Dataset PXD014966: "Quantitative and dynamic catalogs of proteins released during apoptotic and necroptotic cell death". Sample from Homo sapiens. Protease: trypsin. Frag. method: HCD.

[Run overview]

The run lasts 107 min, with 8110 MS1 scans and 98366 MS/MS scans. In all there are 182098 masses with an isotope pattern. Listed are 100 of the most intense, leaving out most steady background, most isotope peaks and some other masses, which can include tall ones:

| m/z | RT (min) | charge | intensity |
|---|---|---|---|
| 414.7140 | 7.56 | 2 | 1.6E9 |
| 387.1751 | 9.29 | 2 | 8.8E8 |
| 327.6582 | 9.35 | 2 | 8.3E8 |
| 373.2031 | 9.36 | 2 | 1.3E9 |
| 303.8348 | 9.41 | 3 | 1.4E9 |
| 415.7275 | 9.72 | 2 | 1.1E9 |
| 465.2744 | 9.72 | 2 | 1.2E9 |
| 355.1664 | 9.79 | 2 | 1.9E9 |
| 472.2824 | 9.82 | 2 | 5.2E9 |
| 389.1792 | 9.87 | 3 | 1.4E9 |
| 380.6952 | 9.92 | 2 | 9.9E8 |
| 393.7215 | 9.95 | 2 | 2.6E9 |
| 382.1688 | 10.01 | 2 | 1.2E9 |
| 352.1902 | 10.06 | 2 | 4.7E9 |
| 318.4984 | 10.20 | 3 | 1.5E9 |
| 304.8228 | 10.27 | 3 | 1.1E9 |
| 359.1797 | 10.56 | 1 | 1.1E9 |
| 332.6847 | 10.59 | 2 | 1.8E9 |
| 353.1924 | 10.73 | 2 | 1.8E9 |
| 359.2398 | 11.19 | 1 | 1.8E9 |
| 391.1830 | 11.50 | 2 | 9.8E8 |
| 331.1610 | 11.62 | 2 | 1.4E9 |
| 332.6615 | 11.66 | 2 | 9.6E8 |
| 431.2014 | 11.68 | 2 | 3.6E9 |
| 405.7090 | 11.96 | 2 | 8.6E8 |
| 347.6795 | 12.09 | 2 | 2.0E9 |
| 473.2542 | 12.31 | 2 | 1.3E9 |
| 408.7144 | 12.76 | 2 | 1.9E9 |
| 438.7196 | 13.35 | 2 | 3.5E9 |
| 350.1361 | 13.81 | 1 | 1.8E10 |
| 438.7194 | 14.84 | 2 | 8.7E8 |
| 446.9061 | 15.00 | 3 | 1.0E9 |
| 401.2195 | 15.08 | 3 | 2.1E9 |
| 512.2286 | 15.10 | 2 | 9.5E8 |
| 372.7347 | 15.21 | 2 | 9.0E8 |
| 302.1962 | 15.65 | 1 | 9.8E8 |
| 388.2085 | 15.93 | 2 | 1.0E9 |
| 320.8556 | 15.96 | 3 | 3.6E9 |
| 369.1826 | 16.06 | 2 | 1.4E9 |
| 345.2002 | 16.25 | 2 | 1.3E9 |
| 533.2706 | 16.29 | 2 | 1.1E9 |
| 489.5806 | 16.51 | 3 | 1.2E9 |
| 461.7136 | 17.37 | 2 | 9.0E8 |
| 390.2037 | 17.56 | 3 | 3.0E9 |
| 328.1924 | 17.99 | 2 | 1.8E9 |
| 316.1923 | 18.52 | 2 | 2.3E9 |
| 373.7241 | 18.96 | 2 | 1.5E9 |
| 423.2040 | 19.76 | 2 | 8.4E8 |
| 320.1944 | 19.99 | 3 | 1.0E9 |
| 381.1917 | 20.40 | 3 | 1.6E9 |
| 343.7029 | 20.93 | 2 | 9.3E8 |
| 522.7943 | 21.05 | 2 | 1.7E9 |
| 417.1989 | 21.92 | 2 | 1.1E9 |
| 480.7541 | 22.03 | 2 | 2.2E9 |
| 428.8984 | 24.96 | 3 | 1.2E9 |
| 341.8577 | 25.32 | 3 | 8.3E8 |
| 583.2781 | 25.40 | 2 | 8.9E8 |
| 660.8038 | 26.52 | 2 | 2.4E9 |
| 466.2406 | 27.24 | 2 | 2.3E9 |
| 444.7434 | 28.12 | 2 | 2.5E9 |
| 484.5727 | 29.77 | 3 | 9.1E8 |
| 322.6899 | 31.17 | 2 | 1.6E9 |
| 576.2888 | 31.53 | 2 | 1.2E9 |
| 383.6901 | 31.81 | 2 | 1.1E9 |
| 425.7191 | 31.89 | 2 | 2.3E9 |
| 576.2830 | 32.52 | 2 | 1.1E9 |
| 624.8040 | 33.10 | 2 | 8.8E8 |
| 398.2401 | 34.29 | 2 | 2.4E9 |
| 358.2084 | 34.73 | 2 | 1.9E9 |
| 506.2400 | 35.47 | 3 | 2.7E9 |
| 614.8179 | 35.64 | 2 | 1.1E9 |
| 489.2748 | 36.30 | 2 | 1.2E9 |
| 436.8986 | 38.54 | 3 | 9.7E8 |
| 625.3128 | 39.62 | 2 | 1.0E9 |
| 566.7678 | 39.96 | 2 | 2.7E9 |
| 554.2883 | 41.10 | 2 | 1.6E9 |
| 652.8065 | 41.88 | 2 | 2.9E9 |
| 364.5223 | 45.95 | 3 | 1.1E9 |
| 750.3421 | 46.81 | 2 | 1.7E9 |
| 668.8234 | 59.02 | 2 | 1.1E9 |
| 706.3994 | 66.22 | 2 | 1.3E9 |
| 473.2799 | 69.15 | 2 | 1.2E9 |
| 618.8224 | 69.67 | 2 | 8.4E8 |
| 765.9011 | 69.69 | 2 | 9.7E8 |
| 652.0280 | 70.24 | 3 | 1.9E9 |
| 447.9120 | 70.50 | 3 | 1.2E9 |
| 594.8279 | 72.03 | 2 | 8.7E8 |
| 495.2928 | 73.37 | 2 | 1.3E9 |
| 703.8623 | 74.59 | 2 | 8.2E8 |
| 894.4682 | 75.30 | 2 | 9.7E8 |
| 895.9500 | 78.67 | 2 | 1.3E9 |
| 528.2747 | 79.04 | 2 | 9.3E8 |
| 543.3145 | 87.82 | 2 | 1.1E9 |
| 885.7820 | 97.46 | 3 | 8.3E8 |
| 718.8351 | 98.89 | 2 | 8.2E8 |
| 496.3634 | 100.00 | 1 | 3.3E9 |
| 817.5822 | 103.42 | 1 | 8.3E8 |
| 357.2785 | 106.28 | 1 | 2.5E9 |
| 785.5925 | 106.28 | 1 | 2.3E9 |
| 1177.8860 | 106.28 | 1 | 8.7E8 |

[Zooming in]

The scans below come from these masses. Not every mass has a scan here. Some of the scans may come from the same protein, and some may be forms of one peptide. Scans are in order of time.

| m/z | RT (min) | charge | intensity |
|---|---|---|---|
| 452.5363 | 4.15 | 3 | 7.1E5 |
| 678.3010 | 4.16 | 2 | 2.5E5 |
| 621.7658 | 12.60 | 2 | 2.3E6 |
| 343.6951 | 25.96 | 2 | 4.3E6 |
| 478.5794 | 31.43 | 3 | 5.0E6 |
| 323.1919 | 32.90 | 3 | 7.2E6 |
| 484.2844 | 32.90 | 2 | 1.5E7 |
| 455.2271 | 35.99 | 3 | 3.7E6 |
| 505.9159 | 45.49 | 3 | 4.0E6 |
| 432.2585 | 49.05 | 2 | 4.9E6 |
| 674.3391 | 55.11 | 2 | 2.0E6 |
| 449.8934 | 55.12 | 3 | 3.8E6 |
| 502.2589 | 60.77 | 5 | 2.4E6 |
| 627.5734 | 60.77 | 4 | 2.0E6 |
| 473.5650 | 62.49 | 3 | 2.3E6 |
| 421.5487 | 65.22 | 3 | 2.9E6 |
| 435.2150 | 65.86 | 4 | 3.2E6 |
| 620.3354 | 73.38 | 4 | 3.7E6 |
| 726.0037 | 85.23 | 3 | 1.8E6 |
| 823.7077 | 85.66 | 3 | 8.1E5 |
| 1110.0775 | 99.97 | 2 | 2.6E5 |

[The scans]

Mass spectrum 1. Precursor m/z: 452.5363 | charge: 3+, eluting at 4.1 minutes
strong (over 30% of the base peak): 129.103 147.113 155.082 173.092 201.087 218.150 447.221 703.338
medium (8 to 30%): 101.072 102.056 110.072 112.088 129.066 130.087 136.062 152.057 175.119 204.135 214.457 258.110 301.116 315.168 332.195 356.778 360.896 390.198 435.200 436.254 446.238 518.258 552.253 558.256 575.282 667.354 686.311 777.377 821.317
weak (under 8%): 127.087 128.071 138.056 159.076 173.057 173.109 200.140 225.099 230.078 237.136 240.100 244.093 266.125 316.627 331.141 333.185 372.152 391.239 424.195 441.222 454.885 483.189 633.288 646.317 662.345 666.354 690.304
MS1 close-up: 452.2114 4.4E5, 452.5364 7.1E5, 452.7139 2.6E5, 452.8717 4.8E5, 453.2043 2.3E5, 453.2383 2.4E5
Peak annotations: 147.11 [y1 +K]; 218.15 [y2 +A]; 390.20 [y4 +GD]; 447.22 [y5 +G]; 518.26 [y6 +A]; 633.29 [y7 +D]; 690.30 [y8 +G]; 159.08 [b2 +AS]; 424.20 [b4 +HQ]; 552.25 [b5 +Q]; 129.10 [y1-H2O]; 130.09 [y1-NH3]; 200.14 [y2-H2O]; 315.17 [y3-H2O]; 821.32 [b8-NH3]; 230.08 [int. GGD]; 244.09 [int. GDA]; 301.12 [int. GDAG]; 101.07 [Q immonium]; 110.07 [H immonium]
Candidate sequences:
#1 ASHQQNGDAGGDAK (99%)
From: Pseudouridylate synthase RPUSD2 (RPUSD2, Q8IZ73)

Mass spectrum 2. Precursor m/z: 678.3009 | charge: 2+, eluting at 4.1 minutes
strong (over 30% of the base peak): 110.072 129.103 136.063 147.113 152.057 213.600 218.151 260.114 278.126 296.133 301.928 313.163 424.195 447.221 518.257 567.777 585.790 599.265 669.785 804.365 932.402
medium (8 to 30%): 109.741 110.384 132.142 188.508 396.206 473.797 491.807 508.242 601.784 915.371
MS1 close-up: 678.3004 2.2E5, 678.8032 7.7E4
The same neutral mass as scan 1, in a different charge state and at about the same time. Shared peaks include that scan's b4, y1, y2, y5 and y6.
Peak annotations: 147.11 [y1 +K]; 218.15 [y2 +A]; 447.22 [y5 +GGD]; 518.26 [y6 +A]; 932.40 [y10]; 599.27 [y12^2 +HQ]; 296.13 [b3 +ASH]; 424.20 [b4 +Q]; 129.10 [y1-H2O]; 915.37 [y10-NH3]; 278.13 [b3-H2O]; 669.79 [precursor-NH3^2]; 110.07 [H immonium]
Candidate sequences:
#1 ASHQQNGDAGGDAK (99%)
From: Pseudouridylate synthase RPUSD2 (RPUSD2, Q8IZ73)

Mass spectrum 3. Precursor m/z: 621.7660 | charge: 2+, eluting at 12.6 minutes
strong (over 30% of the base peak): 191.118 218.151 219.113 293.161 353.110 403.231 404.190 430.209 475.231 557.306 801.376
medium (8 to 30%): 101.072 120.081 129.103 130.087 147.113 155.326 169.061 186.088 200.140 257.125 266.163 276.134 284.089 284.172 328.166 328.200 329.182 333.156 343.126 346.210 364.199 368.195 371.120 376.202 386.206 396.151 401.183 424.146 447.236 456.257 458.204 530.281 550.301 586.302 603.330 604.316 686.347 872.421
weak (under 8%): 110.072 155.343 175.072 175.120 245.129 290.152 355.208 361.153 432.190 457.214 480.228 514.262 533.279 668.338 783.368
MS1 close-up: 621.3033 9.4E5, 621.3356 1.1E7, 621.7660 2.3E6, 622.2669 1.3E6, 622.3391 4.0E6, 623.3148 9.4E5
Peak annotations: 147.11 [y1 +K]; 284.17 [y2 +H]; 355.21 [y3 +A]; 456.26 [y4 +T]; 557.31 [y5 +T]; 686.35 [y6 +E]; 801.38 [y7 +D]; 872.42 [y8 +A]; 480.23 [y9^2 +S]; 169.06 [b2 +(pyro)-QG]; 284.09 [b3 +D]; 371.12 [b4 +S]; 129.10 [y1-H2O]; 130.09 [y1-NH3]; 266.16 [y2-H2O]; 668.34 [y6-H2O]; 783.37 [y7-H2O]; 353.11 [b4-H2O]; 424.15 [b5-H2O]; 343.13 [a4]; 101.07 [Q immonium]; 110.07 [H immonium]
Candidate sequences:
#1 (pyro)-QGDSADETTAHK (99%)
From: CKLF-like MARVEL transmembrane domain-containing protein 3 (CMTM3, Q96MX0)

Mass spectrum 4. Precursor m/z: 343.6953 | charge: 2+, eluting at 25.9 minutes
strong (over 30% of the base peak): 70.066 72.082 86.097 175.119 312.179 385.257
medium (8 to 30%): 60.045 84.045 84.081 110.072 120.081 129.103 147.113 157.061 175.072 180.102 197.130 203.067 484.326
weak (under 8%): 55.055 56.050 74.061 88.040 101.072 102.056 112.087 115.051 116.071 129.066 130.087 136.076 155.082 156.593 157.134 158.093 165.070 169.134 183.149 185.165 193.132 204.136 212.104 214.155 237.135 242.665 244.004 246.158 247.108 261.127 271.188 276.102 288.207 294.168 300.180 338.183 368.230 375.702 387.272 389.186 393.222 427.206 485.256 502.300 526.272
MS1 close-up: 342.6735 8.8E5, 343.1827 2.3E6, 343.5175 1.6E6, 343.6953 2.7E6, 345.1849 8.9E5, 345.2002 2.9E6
Peak annotations: 147.11 [y1 +K]; 204.14 [y2 +G]; 502.30 [y5 +NLA]; 300.18 [y6^2 +P]; 129.10 [y1-H2O]; 130.09 [y1-NH3]; 60.05 [a1]; 70.07 [P immonium]; 84.08 [K-NH3 immonium]; 86.10 [L/I immonium]
Candidate sequences:
#1 SPNLAGK (90%)
From: Microtubule cross-linking factor 1 (MTCL1, Q9Y4B5)

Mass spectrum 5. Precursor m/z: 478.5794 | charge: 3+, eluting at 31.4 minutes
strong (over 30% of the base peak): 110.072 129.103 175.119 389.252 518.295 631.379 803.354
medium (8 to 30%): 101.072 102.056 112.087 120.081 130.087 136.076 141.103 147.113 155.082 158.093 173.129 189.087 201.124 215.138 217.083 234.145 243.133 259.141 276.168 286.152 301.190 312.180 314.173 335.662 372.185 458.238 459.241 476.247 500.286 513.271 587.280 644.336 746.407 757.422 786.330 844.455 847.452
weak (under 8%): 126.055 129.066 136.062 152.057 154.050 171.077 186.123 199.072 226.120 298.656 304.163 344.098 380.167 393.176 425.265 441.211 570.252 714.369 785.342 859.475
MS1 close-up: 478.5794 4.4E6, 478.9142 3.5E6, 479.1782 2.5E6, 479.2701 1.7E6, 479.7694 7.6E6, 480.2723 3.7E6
Peak annotations: 175.12 [y1 +R]; 276.17 [y2 +T]; 389.25 [y3 +I]; 518.30 [y4 +E]; 631.38 [y5 +I]; 746.41 [y6 +D]; 847.45 [y7 +T]; 186.12 [b1 +(cam)-K]; 372.19 [b3 +GE]; 587.28 [b5 +SQ]; 803.35 [b7 +TD]; 158.09 [y1-NH3]; 259.14 [y2-NH3]; 500.29 [y4-H2O]; 226.12 [b2-NH3]; 441.21 [b4-H2O]; 570.25 [b5-NH3]; 335.66 [b6-H2O^2]; 785.34 [b7-H2O]; 786.33 [b7-NH3]; 393.18 [b7-H2O^2]; 189.09 [int. ES-CO]; 199.07 [int. ES-H2O]; 215.14 [int. IT]; 217.08 [int. ES]; 243.13 [int. IE]; 101.07 [Q immonium]; 102.06 [E immonium]; 112.09 [R-NH3 immonium]
Candidate sequences:
#1 (cam)-KGESQTDIEITR (70%)
#2 other (30%)
From: T-complex protein 1 subunit gamma (CCT3, P49368), if the peptide is right

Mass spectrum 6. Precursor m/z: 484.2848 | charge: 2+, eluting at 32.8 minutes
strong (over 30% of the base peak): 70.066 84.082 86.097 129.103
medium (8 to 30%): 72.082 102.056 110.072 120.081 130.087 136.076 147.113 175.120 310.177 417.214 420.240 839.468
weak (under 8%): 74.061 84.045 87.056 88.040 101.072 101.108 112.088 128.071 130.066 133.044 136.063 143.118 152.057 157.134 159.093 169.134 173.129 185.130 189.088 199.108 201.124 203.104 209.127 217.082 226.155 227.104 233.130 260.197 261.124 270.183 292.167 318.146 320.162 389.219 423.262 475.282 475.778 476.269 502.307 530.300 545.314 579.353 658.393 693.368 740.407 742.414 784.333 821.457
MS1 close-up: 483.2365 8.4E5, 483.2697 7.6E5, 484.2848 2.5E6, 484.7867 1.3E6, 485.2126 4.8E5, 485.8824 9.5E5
Peak annotations: 147.11 [y1 +K]; 310.18 [y2 +Y]; 423.26 [y3 +L]; 579.35 [y5 +GV]; 742.41 [y6 +Y]; 839.47 [y7 +P]; 420.24 [y7^2]; 226.16 [b2 +KP]; 389.22 [b3 +Y]; 545.31 [b5 +GV]; 658.39 [b6 +L]; 821.46 [b7 +Y]; 129.10 [y1-H2O]; 130.09 [y1-NH3]; 292.17 [y2-H2O]; 209.13 [b2-NH3]; 101.11 [a1]; 475.28 [precursor-H2O^2]; 233.13 [int. PY-CO]; 261.12 [int. PY]; 270.18 [int. GVL]; 318.15 [int. PYG]; 320.16 [int. YGV]; 417.21 [int. PYGV]; 530.30 [int. PYGVL]; 70.07 [P immonium]; 72.08 [V immonium]; 84.08 [K-NH3 immonium]; 86.10 [L/I immonium]; 136.08 [Y immonium]
Candidate sequences:
#1 KPYGVLYK (99%)
From: Ribosome production factor 2 homolog (RPF2, Q9H7B2)

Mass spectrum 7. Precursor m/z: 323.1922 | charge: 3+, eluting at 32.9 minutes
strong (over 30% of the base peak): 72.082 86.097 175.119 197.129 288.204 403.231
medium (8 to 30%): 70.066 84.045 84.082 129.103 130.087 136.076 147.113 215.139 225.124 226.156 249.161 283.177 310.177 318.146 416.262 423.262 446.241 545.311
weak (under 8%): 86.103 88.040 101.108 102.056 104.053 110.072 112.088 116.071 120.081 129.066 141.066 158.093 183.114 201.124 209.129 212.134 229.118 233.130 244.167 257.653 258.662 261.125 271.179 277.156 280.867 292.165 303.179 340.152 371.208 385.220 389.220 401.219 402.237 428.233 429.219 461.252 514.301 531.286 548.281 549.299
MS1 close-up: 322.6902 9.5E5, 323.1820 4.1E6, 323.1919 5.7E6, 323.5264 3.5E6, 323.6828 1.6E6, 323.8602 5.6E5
Same neutral mass as scan 6, at another charge and at about the same time. Recurring here: that scan's b2, b3, b5, y1, y2 and y3.
Peak annotations: 147.11 [y1 +K]; 310.18 [y2 +Y]; 423.26 [y3 +L]; 212.13 [y3^2]; 226.16 [b2 +KP]; 389.22 [b3 +Y]; 446.24 [b4 +G]; 545.31 [b5 +V]; 129.10 [y1-H2O]; 130.09 [y1-NH3]; 292.17 [y2-H2O]; 209.13 [b2-NH3]; 371.21 [b3-H2O]; 428.23 [b4-H2O]; 429.22 [b4-NH3]; 101.11 [a1]; 233.13 [int. PY-CO]; 249.16 [int. LY-CO]; 261.13 [int. PY]; 277.16 [int. LY]; 318.15 [int. PYG]; 70.07 [P immonium]; 72.08 [V immonium]; 84.08 [K-NH3 immonium]; 86.10 [L/I immonium]; 136.08 [Y immonium]
Candidate sequences:
#1 KPYGVLYK (99%)
From: Ribosome production factor 2 homolog (RPF2, Q9H7B2)

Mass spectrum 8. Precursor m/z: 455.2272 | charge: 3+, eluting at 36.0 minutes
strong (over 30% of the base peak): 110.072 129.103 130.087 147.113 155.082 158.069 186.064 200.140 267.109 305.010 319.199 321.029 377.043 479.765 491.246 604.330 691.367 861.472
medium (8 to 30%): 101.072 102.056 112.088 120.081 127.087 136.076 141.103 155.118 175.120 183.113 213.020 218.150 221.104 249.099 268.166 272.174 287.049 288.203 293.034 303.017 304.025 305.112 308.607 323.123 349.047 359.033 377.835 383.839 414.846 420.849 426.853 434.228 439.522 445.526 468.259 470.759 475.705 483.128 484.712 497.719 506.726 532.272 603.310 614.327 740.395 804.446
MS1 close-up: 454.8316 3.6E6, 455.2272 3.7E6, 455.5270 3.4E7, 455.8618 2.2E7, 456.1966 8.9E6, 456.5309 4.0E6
Peak annotations: 175.12 [y1 +R]; 288.20 [y2 +L]; 532.27 [y4 +DE]; 603.31 [y5 +A]; 614.33 [b5]; 468.26 [b4-H2O]; 101.07 [Q immonium]; 102.06 [E immonium]; 112.09 [R-NH3 immonium]
Candidate sequences:
#1 RDLTQM(ox)ADELR (90%)
From: N-alpha-acetyltransferase 10 (NAA10, P41227)

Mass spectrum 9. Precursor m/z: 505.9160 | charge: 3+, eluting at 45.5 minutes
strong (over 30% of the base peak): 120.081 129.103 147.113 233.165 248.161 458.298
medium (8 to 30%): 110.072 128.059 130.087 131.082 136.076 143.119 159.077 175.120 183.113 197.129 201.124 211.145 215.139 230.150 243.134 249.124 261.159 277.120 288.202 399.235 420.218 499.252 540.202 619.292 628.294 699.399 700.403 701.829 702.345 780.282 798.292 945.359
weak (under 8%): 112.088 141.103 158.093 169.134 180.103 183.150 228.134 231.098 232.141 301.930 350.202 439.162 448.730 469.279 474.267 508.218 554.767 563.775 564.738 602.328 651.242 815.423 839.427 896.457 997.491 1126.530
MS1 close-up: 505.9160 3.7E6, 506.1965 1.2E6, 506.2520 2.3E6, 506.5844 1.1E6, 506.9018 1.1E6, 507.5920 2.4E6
Peak annotations: 147.11 [y1 +K]; 248.16 [y2 +T]; 458.30 [y4 +PI]; 839.43 [y7 +HED]; 420.22 [y7^2]; 896.46 [y8 +G]; 448.73 [y8^2]; 997.49 [y9 +T]; 499.25 [y9^2]; 1126.53 [y10 +E]; 563.78 [y10^2]; 628.29 [y11^2 +E]; 701.83 [y12^2 +F]; 261.16 [b2 +LF]; 129.10 [y1-H2O]; 130.09 [y1-NH3]; 230.15 [y2-H2O]; 554.77 [y10-H2O^2]; 619.29 [y11-H2O^2]; 233.17 [a2]; 131.08 [int. TG-CO]; 159.08 [int. TG]; 183.15 [int. PI-CO]; 197.13 [int. IT-H2O]; 211.15 [int. PI]; 215.14 [int. IT]; 231.10 [int. ET]; 249.12 [int. FE-CO]; 277.12 [int. FE]; 439.16 [int. GHED]; 110.07 [H immonium]; 120.08 [F immonium]
Candidate sequences:
#1 LFEETGHEDPITK (99%)
From: Prolyl endopeptidase-like (PREPL, Q4J6C6)

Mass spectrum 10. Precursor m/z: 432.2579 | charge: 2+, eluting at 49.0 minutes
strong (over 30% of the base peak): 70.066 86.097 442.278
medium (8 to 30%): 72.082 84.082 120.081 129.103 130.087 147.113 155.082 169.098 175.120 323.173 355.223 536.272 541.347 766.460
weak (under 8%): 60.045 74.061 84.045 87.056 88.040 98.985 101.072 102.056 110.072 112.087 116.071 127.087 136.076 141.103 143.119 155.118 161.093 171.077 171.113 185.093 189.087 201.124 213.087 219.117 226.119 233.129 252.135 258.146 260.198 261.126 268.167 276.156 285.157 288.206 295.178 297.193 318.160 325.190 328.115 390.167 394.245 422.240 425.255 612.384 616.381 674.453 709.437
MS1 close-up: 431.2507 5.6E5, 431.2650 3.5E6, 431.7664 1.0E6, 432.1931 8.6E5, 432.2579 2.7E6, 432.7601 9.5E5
Peak annotations: 175.12 [y1 +R]; 288.21 [y2 +L]; 442.28 [y4 +PG]; 541.35 [y5 +V]; 612.38 [y6 +A]; 709.44 [y7 +P]; 355.22 [y7^2]; 766.46 [y8 +G]; 155.08 [b2 +PG]; 252.14 [b3 +P]; 323.17 [b4 +A]; 422.24 [b5 +V]; 425.26 [y4-NH3]; 127.09 [a2]; 295.18 [a4]; 394.25 [a5]; 141.10 [int. PA-CO]; 143.12 [int. AV-CO]; 169.10 [int. PA]; 171.11 [int. AV]; 226.12 [int. GPA]; 268.17 [int. PAV]; 325.19 [int. GPAV]; 70.07 [P immonium]; 72.08 [V immonium]; 86.10 [L/I immonium]; 112.09 [R-NH3 immonium]
Candidate sequences:
#1 PGPAVPGLR (99%)
From: CKLF-like MARVEL transmembrane domain-containing protein 3 (CMTM3, Q96MX0)

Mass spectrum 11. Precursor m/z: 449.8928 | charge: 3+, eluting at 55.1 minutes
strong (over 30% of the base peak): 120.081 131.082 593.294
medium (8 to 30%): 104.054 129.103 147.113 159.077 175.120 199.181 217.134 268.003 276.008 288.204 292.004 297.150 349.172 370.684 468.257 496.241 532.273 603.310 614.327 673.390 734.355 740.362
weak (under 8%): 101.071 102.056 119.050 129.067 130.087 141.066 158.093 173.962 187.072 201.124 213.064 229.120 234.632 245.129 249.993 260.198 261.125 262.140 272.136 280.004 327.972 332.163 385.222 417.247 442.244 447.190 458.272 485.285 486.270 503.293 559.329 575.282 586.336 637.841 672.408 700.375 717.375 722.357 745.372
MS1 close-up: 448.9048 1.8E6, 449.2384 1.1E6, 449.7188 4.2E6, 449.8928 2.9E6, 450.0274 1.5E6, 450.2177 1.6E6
Against scan 8, the neutral mass is about 16.00 Da lighter. The peaks in common include that scan's b5, y1, y2, y4 and y5.
Peak annotations: 175.12 [y1 +R]; 288.20 [y2 +L]; 417.25 [y3 +E]; 532.27 [y4 +D]; 603.31 [y5 +A]; 734.36 [y6 +M]; 272.14 [b2 +RD]; 385.22 [b3 +L]; 486.27 [b4 +T]; 614.33 [b5 +Q]; 745.37 [b6 +M]; 158.09 [y1-NH3]; 468.26 [b4-H2O]; 234.63 [b4-H2O^2]; 458.27 [a4]; 586.34 [a5]; 717.38 [a6]; 101.07 [Q immonium]; 102.06 [E immonium]; 104.05 [M immonium]
Candidate sequences:
#1 RDLTQMADELR (99%)
From: N-alpha-acetyltransferase 10 (NAA10, P41227)
Apparently also in the isolation window: SAFPFSDK (2+), giving 147.11 [y1]; 159.08 [b2]; 262.14 [y2]; 349.17 [y3]; 496.24 [y4]; 593.29 [y5]; 740.36 [y6]

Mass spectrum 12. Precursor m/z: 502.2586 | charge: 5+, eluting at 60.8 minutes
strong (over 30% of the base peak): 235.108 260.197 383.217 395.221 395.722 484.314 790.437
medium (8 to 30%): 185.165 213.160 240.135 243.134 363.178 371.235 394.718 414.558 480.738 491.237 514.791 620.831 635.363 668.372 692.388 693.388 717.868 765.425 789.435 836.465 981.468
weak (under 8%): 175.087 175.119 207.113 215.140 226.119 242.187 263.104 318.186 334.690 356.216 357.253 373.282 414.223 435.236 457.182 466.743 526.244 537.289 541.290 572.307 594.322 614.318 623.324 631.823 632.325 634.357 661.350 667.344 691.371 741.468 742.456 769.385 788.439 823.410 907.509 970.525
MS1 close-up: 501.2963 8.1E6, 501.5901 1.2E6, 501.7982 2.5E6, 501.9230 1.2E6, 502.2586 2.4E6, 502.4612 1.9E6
Peak annotations: 260.20 [y2 +LK]; 357.25 [y3 +P]; 741.47 [y6 +ERV]; 371.24 [y6^2]; 970.53 [y8 +ND]; 631.82 [y10^2 +YE]; 667.34 [y11^2 +A]; 717.87 [y12^2 +T]; 661.35 [y17^3]; 226.12 [b2 +PQ]; 363.18 [b3 +H]; 526.24 [b4 +Y]; 823.41 [b7 +PSI]; 480.74 [b8^2 +H]; 537.29 [b9^2 +I]; 623.32 [b11^2 +TA]; 769.39 [b13^2 +YE]; 242.19 [y2-H2O]; 541.29 [y9-H2O^2]; 614.32 [b11-H2O^2]; 632.33 [y10^2+i]
Candidate sequences:
#1 PQHYPSIHITAYENDERVPLK (99%)
From: Prolyl endopeptidase-like (PREPL, Q4J6C6)

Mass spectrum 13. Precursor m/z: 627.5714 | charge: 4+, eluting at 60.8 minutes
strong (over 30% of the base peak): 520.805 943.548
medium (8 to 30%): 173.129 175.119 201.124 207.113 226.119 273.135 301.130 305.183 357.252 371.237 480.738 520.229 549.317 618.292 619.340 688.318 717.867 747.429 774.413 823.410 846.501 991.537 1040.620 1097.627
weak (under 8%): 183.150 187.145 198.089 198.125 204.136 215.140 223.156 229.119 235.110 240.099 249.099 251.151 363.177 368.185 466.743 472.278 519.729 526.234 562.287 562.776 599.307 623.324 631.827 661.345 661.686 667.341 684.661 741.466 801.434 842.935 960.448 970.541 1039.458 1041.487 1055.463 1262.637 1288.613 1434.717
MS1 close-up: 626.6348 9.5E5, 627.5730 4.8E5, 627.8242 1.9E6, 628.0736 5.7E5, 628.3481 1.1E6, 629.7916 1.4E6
Same neutral mass as scan 12, in a different charge state and at about the same time. The peaks in common include scan 12's y3, y6, y6^2, y8, y10^2, y11^2, y12^2 and y17^3.
Peak annotations: 357.25 [y3 +PLK]; 741.47 [y6 +ERV]; 371.24 [y6^2]; 970.54 [y8 +ND]; 1262.64 [y10 +YE]; 631.83 [y10^2]; 667.34 [y11^2 +A]; 1434.72 [y12 +T]; 717.87 [y12^2]; 774.41 [y13^2 +I]; 842.94 [y14^2 +H]; 562.29 [y14^3]; 991.54 [y17^2 +PSI]; 661.35 [y17^3]; 226.12 [b2 +PQ]; 363.18 [b3 +H]; 526.23 [b4 +Y]; 823.41 [b7 +PSI]; 480.74 [b8^2 +H]; 623.32 [b11^2 +ITA]; 684.66 [b17^3]; 198.13 [a2]
Candidate sequences:
#1 PQHYPSIHITAYENDERVPLK (99%)
From: Prolyl endopeptidase-like (PREPL, Q4J6C6)

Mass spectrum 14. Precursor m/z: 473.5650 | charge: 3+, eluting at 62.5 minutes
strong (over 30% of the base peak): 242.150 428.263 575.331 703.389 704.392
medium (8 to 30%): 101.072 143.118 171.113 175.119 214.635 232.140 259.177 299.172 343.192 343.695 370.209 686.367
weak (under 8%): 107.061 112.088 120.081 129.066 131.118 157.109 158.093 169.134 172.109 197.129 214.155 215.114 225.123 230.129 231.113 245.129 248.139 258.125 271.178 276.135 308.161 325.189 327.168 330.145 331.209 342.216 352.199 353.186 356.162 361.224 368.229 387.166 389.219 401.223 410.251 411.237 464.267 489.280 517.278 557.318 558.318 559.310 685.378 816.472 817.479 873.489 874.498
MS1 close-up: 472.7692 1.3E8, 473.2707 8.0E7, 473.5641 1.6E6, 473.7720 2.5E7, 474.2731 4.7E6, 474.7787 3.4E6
Peak annotations: -
Candidate sequences: unassigned

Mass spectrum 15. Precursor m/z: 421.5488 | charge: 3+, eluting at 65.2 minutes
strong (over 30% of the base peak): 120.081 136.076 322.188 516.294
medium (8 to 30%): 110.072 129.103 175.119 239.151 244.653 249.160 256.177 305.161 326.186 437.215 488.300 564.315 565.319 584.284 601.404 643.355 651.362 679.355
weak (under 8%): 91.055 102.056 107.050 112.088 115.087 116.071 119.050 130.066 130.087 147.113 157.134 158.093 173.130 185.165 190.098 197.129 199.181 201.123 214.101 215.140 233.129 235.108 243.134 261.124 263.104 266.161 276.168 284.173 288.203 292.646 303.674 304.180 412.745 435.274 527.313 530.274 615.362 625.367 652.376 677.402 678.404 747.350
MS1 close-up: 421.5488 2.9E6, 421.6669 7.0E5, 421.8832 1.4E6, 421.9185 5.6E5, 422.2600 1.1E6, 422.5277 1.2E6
Peak annotations: 175.12 [y1 +R]; 322.19 [y2 +F]; 437.22 [y3 +D]; 584.28 [y4 +F]; 292.65 [y4^2]; 747.35 [y5 +Y]; 256.18 [b2 +VR]; 516.29 [b4 +PY]; 679.36 [b5 +Y]; 158.09 [y1-NH3]; 304.18 [y2-H2O]; 305.16 [y2-NH3]; 239.15 [b2-NH3]; 488.30 [a4]; 651.36 [a5]; 233.13 [int. PY-CO]; 235.11 [int. FD-CO]; 261.12 [int. PY]; 263.10 [int. FD]; 112.09 [R-NH3 immonium]; 120.08 [F immonium]; 136.08 [Y immonium]
Candidate sequences:
#1 VRPYYFDFR (99%)
From: Pseudouridylate synthase RPUSD2 (RPUSD2, Q8IZ73)

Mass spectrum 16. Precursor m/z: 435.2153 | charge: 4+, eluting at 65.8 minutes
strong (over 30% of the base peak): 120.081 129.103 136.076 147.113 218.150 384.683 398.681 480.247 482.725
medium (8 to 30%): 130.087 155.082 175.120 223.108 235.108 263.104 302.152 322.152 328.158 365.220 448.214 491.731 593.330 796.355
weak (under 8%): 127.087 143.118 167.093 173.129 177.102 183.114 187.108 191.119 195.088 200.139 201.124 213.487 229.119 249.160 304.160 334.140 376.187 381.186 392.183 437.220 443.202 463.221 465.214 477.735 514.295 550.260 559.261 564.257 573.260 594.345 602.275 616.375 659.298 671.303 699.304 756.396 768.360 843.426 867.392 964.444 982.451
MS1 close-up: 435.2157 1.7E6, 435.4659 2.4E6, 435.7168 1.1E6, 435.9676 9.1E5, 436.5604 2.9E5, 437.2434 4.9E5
Peak annotations: 147.11 [y1 +K]; 218.15 [y2 +A]; 365.22 [y3 +F]; 183.11 [y3^2]; 480.25 [y4 +D]; 593.33 [y5 +L]; 756.40 [y6 +Y]; 843.43 [y7 +S]; 155.08 [b2 +PG]; 302.15 [b3 +F]; 465.21 [b4 +Y]; 602.28 [b5 +H]; 659.30 [b6 +G]; 796.36 [b7 +H]; 398.68 [b7^2]; 448.21 [b8^2 +V]; 982.45 [b9 +S]; 491.73 [b9^2]; 328.16 [b9^3]; 573.26 [b10^2 +Y]; 129.10 [y1-H2O]; 130.09 [y1-NH3]; 200.14 [y2-H2O]; 201.12 [y2-NH3]; 463.22 [y4-NH3]; 964.44 [b9-H2O]; 482.73 [b9-H2O^2]; 564.26 [b10-H2O^2]; 127.09 [a2]; 437.22 [a4]; 768.36 [a7]; 167.09 [int. HG-CO]; 187.11 [int. VS]; 195.09 [int. HG]; 229.12 [int. LD]; 235.11 [int. DF-CO]; 263.10 [int. DF]; 334.14 [int. DFA]; 376.19 [int. LDF]; 381.19 [int. GHVS]; 392.18 [int. YLD]; 120.08 [F immonium]; 136.08 [Y immonium]
Candidate sequences:
#1 PGFYHGHVSYLDFAK (99%)
From: Heparan sulfate 2-O-sulfotransferase 1 (HS2ST1, Q7LGA3)

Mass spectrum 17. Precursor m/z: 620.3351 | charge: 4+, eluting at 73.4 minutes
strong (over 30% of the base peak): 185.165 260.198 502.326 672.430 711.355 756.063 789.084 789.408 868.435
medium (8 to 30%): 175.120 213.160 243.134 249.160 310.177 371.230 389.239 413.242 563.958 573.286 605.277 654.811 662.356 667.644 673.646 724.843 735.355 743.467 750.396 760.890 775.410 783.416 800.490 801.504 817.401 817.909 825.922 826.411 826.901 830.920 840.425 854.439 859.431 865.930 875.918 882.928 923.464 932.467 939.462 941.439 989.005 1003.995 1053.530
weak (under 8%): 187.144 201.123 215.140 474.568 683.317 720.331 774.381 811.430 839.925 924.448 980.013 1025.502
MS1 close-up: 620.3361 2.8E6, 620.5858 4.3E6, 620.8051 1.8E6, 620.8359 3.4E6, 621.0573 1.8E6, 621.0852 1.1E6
Peak annotations: 260.20 [y2 +IK]; 389.24 [y3 +E]; 502.33 [y4 +L]; 672.43 [y6 +GL]; 743.47 [y7 +A]; 800.49 [y8 +G]; 756.06 [y21^3]; 789.08 [y22^3 +V]; 213.16 [b2 +IV]; 811.43 [b7]; 711.36 [b12^2]; 474.57 [b12^3]; 760.89 [b13^2 +V]; 789.41 [b14^2 +G]; 839.93 [b15^2 +T]; 868.44 [b16^2 +G]; 932.47 [b18^2 +AG]; 989.01 [b19^2 +L]; 371.23 [y3-H2O]; 830.92 [b15-H2O^2]; 859.43 [b16-H2O^2]; 923.46 [b18-H2O^2]; 185.17 [a2]; 215.14 [int. EL-CO]; 243.13 [int. EL]; 413.24 [int. GLLE]; 840.43 [b15^2+i]
Candidate sequences:
#1 IVSRPEELRED(-h2o)DVGTGAGLLEIK (40%)
#2 IVSRPEELREDD(-h2o)VGTGAGLLEIK (40%)
#3 IVSRPEELRE(-h2o)DDVGTGAGLLEIK (10%)
#4 other (10%)
Localization is not certain.
From: T-complex protein 1 subunit gamma (CCT3, P49368)

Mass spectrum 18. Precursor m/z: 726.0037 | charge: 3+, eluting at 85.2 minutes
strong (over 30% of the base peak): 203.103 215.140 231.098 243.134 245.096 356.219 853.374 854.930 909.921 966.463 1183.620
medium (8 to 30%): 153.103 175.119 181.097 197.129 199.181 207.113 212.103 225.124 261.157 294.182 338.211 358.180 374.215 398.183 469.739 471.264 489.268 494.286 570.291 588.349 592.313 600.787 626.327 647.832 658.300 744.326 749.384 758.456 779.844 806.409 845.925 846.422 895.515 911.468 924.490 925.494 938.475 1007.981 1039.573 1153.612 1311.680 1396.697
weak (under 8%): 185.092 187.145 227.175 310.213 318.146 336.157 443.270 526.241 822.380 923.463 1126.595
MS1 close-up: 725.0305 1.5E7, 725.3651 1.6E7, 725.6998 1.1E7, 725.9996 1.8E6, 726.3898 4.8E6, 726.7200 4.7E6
Peak annotations: 175.12 [y1 +R]; 494.29 [y3 +YR]; 938.48 [y7]; 469.74 [y7^2]; 600.79 [y9^2 +FD]; 658.30 [y10^2 +D]; 744.33 [y12^2 +GD]; 779.84 [y13^2 +A]; 853.37 [y14^2 +F]; 909.92 [y15^2 +I]; 966.46 [y16^2 +L]; 245.10 [b2 +PM(ox)]; 358.18 [b3 +L]; 471.26 [b4 +I]; 822.38 [y6-NH3]; 181.10 [b2-CH4SO]; 294.18 [b3-CH4SO]; 443.27 [a4]; 374.22 [int. M(ox)LI]
Candidate sequences:
#1 PM(ox)LIFAGDDFDVTEDYRR (99%)
From: Ribosome production factor 2 homolog (RPF2, Q9H7B2)

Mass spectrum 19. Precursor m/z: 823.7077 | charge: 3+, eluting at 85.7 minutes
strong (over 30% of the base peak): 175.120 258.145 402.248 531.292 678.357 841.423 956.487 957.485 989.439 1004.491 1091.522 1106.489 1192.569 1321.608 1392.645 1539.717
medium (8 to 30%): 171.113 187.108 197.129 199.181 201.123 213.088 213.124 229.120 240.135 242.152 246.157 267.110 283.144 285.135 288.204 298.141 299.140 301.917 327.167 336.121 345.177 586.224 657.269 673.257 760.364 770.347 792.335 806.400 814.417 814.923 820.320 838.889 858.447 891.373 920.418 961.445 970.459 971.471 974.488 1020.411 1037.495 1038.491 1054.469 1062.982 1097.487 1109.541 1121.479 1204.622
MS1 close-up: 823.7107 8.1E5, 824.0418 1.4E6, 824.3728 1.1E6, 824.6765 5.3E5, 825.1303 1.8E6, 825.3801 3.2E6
Peak annotations: 175.12 [y1 +R]; 288.20 [y2 +L]; 402.25 [y4 +GG]; 531.29 [y5 +E]; 678.36 [y6 +F]; 841.42 [y7 +Y]; 1004.49 [y8 +Y]; 1091.52 [y9 +S]; 1192.57 [y10 +T]; 1321.61 [y11 +E]; 1392.65 [y12 +A]; 1539.72 [y13 +F]; 838.89 [y14^2 +H]; 989.44 [y17^2 +GDE]; 1062.98 [y18^2 +F]; 1106.49 [y19^2 +S]; 258.15 [b3 +TGV]; 345.18 [b4 +S]; 1054.47 [y18-NH3^2]; 1097.49 [y19-H2O^2]; 240.14 [b3-H2O]; 327.17 [b4-H2O]; 171.11 [int. GL]; 187.11 [int. VS]; 267.11 [int. EH]; 285.14 [int. HF]
Candidate sequences:
#1 TGVSFGDEHFAETSYYFEGGLR (99%)
From: Pseudouridylate synthase RPUSD2 (RPUSD2, Q8IZ73)

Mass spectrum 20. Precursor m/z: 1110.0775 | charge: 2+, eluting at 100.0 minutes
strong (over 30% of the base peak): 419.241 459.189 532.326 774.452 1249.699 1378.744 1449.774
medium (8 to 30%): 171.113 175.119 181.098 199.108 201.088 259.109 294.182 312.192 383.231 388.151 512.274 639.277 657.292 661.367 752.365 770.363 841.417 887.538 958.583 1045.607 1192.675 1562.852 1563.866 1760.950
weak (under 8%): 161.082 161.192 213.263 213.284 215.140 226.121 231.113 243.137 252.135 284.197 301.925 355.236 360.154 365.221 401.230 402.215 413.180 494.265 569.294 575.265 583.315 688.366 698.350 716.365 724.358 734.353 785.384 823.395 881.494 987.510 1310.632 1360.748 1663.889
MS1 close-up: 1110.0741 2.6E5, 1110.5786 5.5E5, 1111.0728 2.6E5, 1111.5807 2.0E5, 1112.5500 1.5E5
Peak annotations: 175.12 [y1 +R]; 419.24 [y3 +PF]; 532.33 [y4 +I]; 661.37 [y5 +E]; 774.45 [y6 +L]; 887.54 [y7 +I]; 958.58 [y8 +A]; 1045.61 [y9 +S]; 1192.68 [y10 +F]; 1249.70 [y11 +G]; 1378.74 [y12 +E]; 1449.77 [y13 +A]; 1562.85 [y14 +L]; 1760.95 [y16 +PT]; 259.11 [b2 +(pyro)-QF]; 388.15 [b3 +E]; 459.19 [b4 +A]; 657.29 [b6 +PT]; 841.42 [b8 +LA]; 401.23 [y3-H2O]; 402.22 [y3-NH3]; 639.28 [b6-H2O]; 752.37 [b7-H2O]; 823.40 [b8-H2O]; 231.11 [a2]; 360.15 [a3]; 171.11 [int. PT-CO]; 181.10 [int. PT-H2O]; 199.11 [int. PT]; 201.09 [int. EA]; 215.14 [int. TL]; 243.14 [int. LE]; 294.18 [int. PTL-H2O]; 312.19 [int. PTL]; 383.23 [int. APTL]; 512.27 [int. PTLAE]; 569.29 [int. PTLAEG]; 1563.87 [y14+i]
Candidate sequences:
#1 (pyro)-QFEAPTLAEGFSAILEIPFR (99%)
From: Bifunctional polynucleotide phosphatase/kinase (PNKP, Q96T60)

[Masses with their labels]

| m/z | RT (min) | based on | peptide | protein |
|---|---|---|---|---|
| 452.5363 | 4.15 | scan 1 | ASHQQNGDAGGDAK | RPUSD2 |
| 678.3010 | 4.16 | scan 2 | ASHQQNGDAGGDAK | RPUSD2 |
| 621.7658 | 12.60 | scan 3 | (pyro)-QGDSADETTAHK | CMTM3 |
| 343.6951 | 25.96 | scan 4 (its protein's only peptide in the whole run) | SPNLAGK | MTCL1 (rests on one peptide) |
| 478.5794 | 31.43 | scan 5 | (cam)-KGESQTDIEITR (uncertain) | CCT3, if the peptide is right |
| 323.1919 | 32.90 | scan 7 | KPYGVLYK | RPF2 |
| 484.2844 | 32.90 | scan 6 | KPYGVLYK | RPF2 |
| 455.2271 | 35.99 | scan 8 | RDLTQM(ox)ADELR | NAA10 |
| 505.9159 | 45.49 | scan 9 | LFEETGHEDPITK | PREPL |
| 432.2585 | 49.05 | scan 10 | PGPAVPGLR | CMTM3 |
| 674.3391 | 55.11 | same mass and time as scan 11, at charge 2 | RDLTQMADELR | NAA10 |
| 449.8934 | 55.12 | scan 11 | RDLTQMADELR | NAA10 |
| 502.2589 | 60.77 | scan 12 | PQHYPSIHITAYENDERVPLK | PREPL |
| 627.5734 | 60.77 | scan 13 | PQHYPSIHITAYENDERVPLK | PREPL |
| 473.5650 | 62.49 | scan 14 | unlabelled | - |
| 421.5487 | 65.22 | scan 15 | VRPYYFDFR | RPUSD2 |
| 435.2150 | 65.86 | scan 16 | PGFYHGHVSYLDFAK | HS2ST1 |
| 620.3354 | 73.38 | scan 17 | IVSRPEELRED(-h2o)DVGTGAGLLEIK (site uncertain) | CCT3 |
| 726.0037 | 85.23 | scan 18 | PM(ox)LIFAGDDFDVTEDYRR | RPF2 |
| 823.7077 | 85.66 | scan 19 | TGVSFGDEHFAETSYYFEGGLR | RPUSD2 |
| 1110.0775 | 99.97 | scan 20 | (pyro)-QFEAPTLAEGFSAILEIPFR | PNKP |

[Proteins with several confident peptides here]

- Scans 1, 2, 15 and 19: 3 peptides of Pseudouridylate synthase RPUSD2 (RPUSD2, Q8IZ73). These scans cover residues 51-64, 119-140 and 142-150 of its 545 residues.
- Scans 3 and 10: 2 peptides of CKLF-like MARVEL transmembrane domain-containing protein 3 (CMTM3, Q96MX0). These scans cover residues 20-28 and 160-171 of its 182 residues.
- Scans 6, 7 and 18: 2 peptides of Ribosome production factor 2 homolog (RPF2, Q9H7B2). These scans cover residues 57-64 and 141-158 of its 306 residues.
- Scans 9, 12 and 13: 2 peptides of Prolyl endopeptidase-like (PREPL, Q4J6C6). These scans cover residues 427-439 and 631-651 of its 727 residues.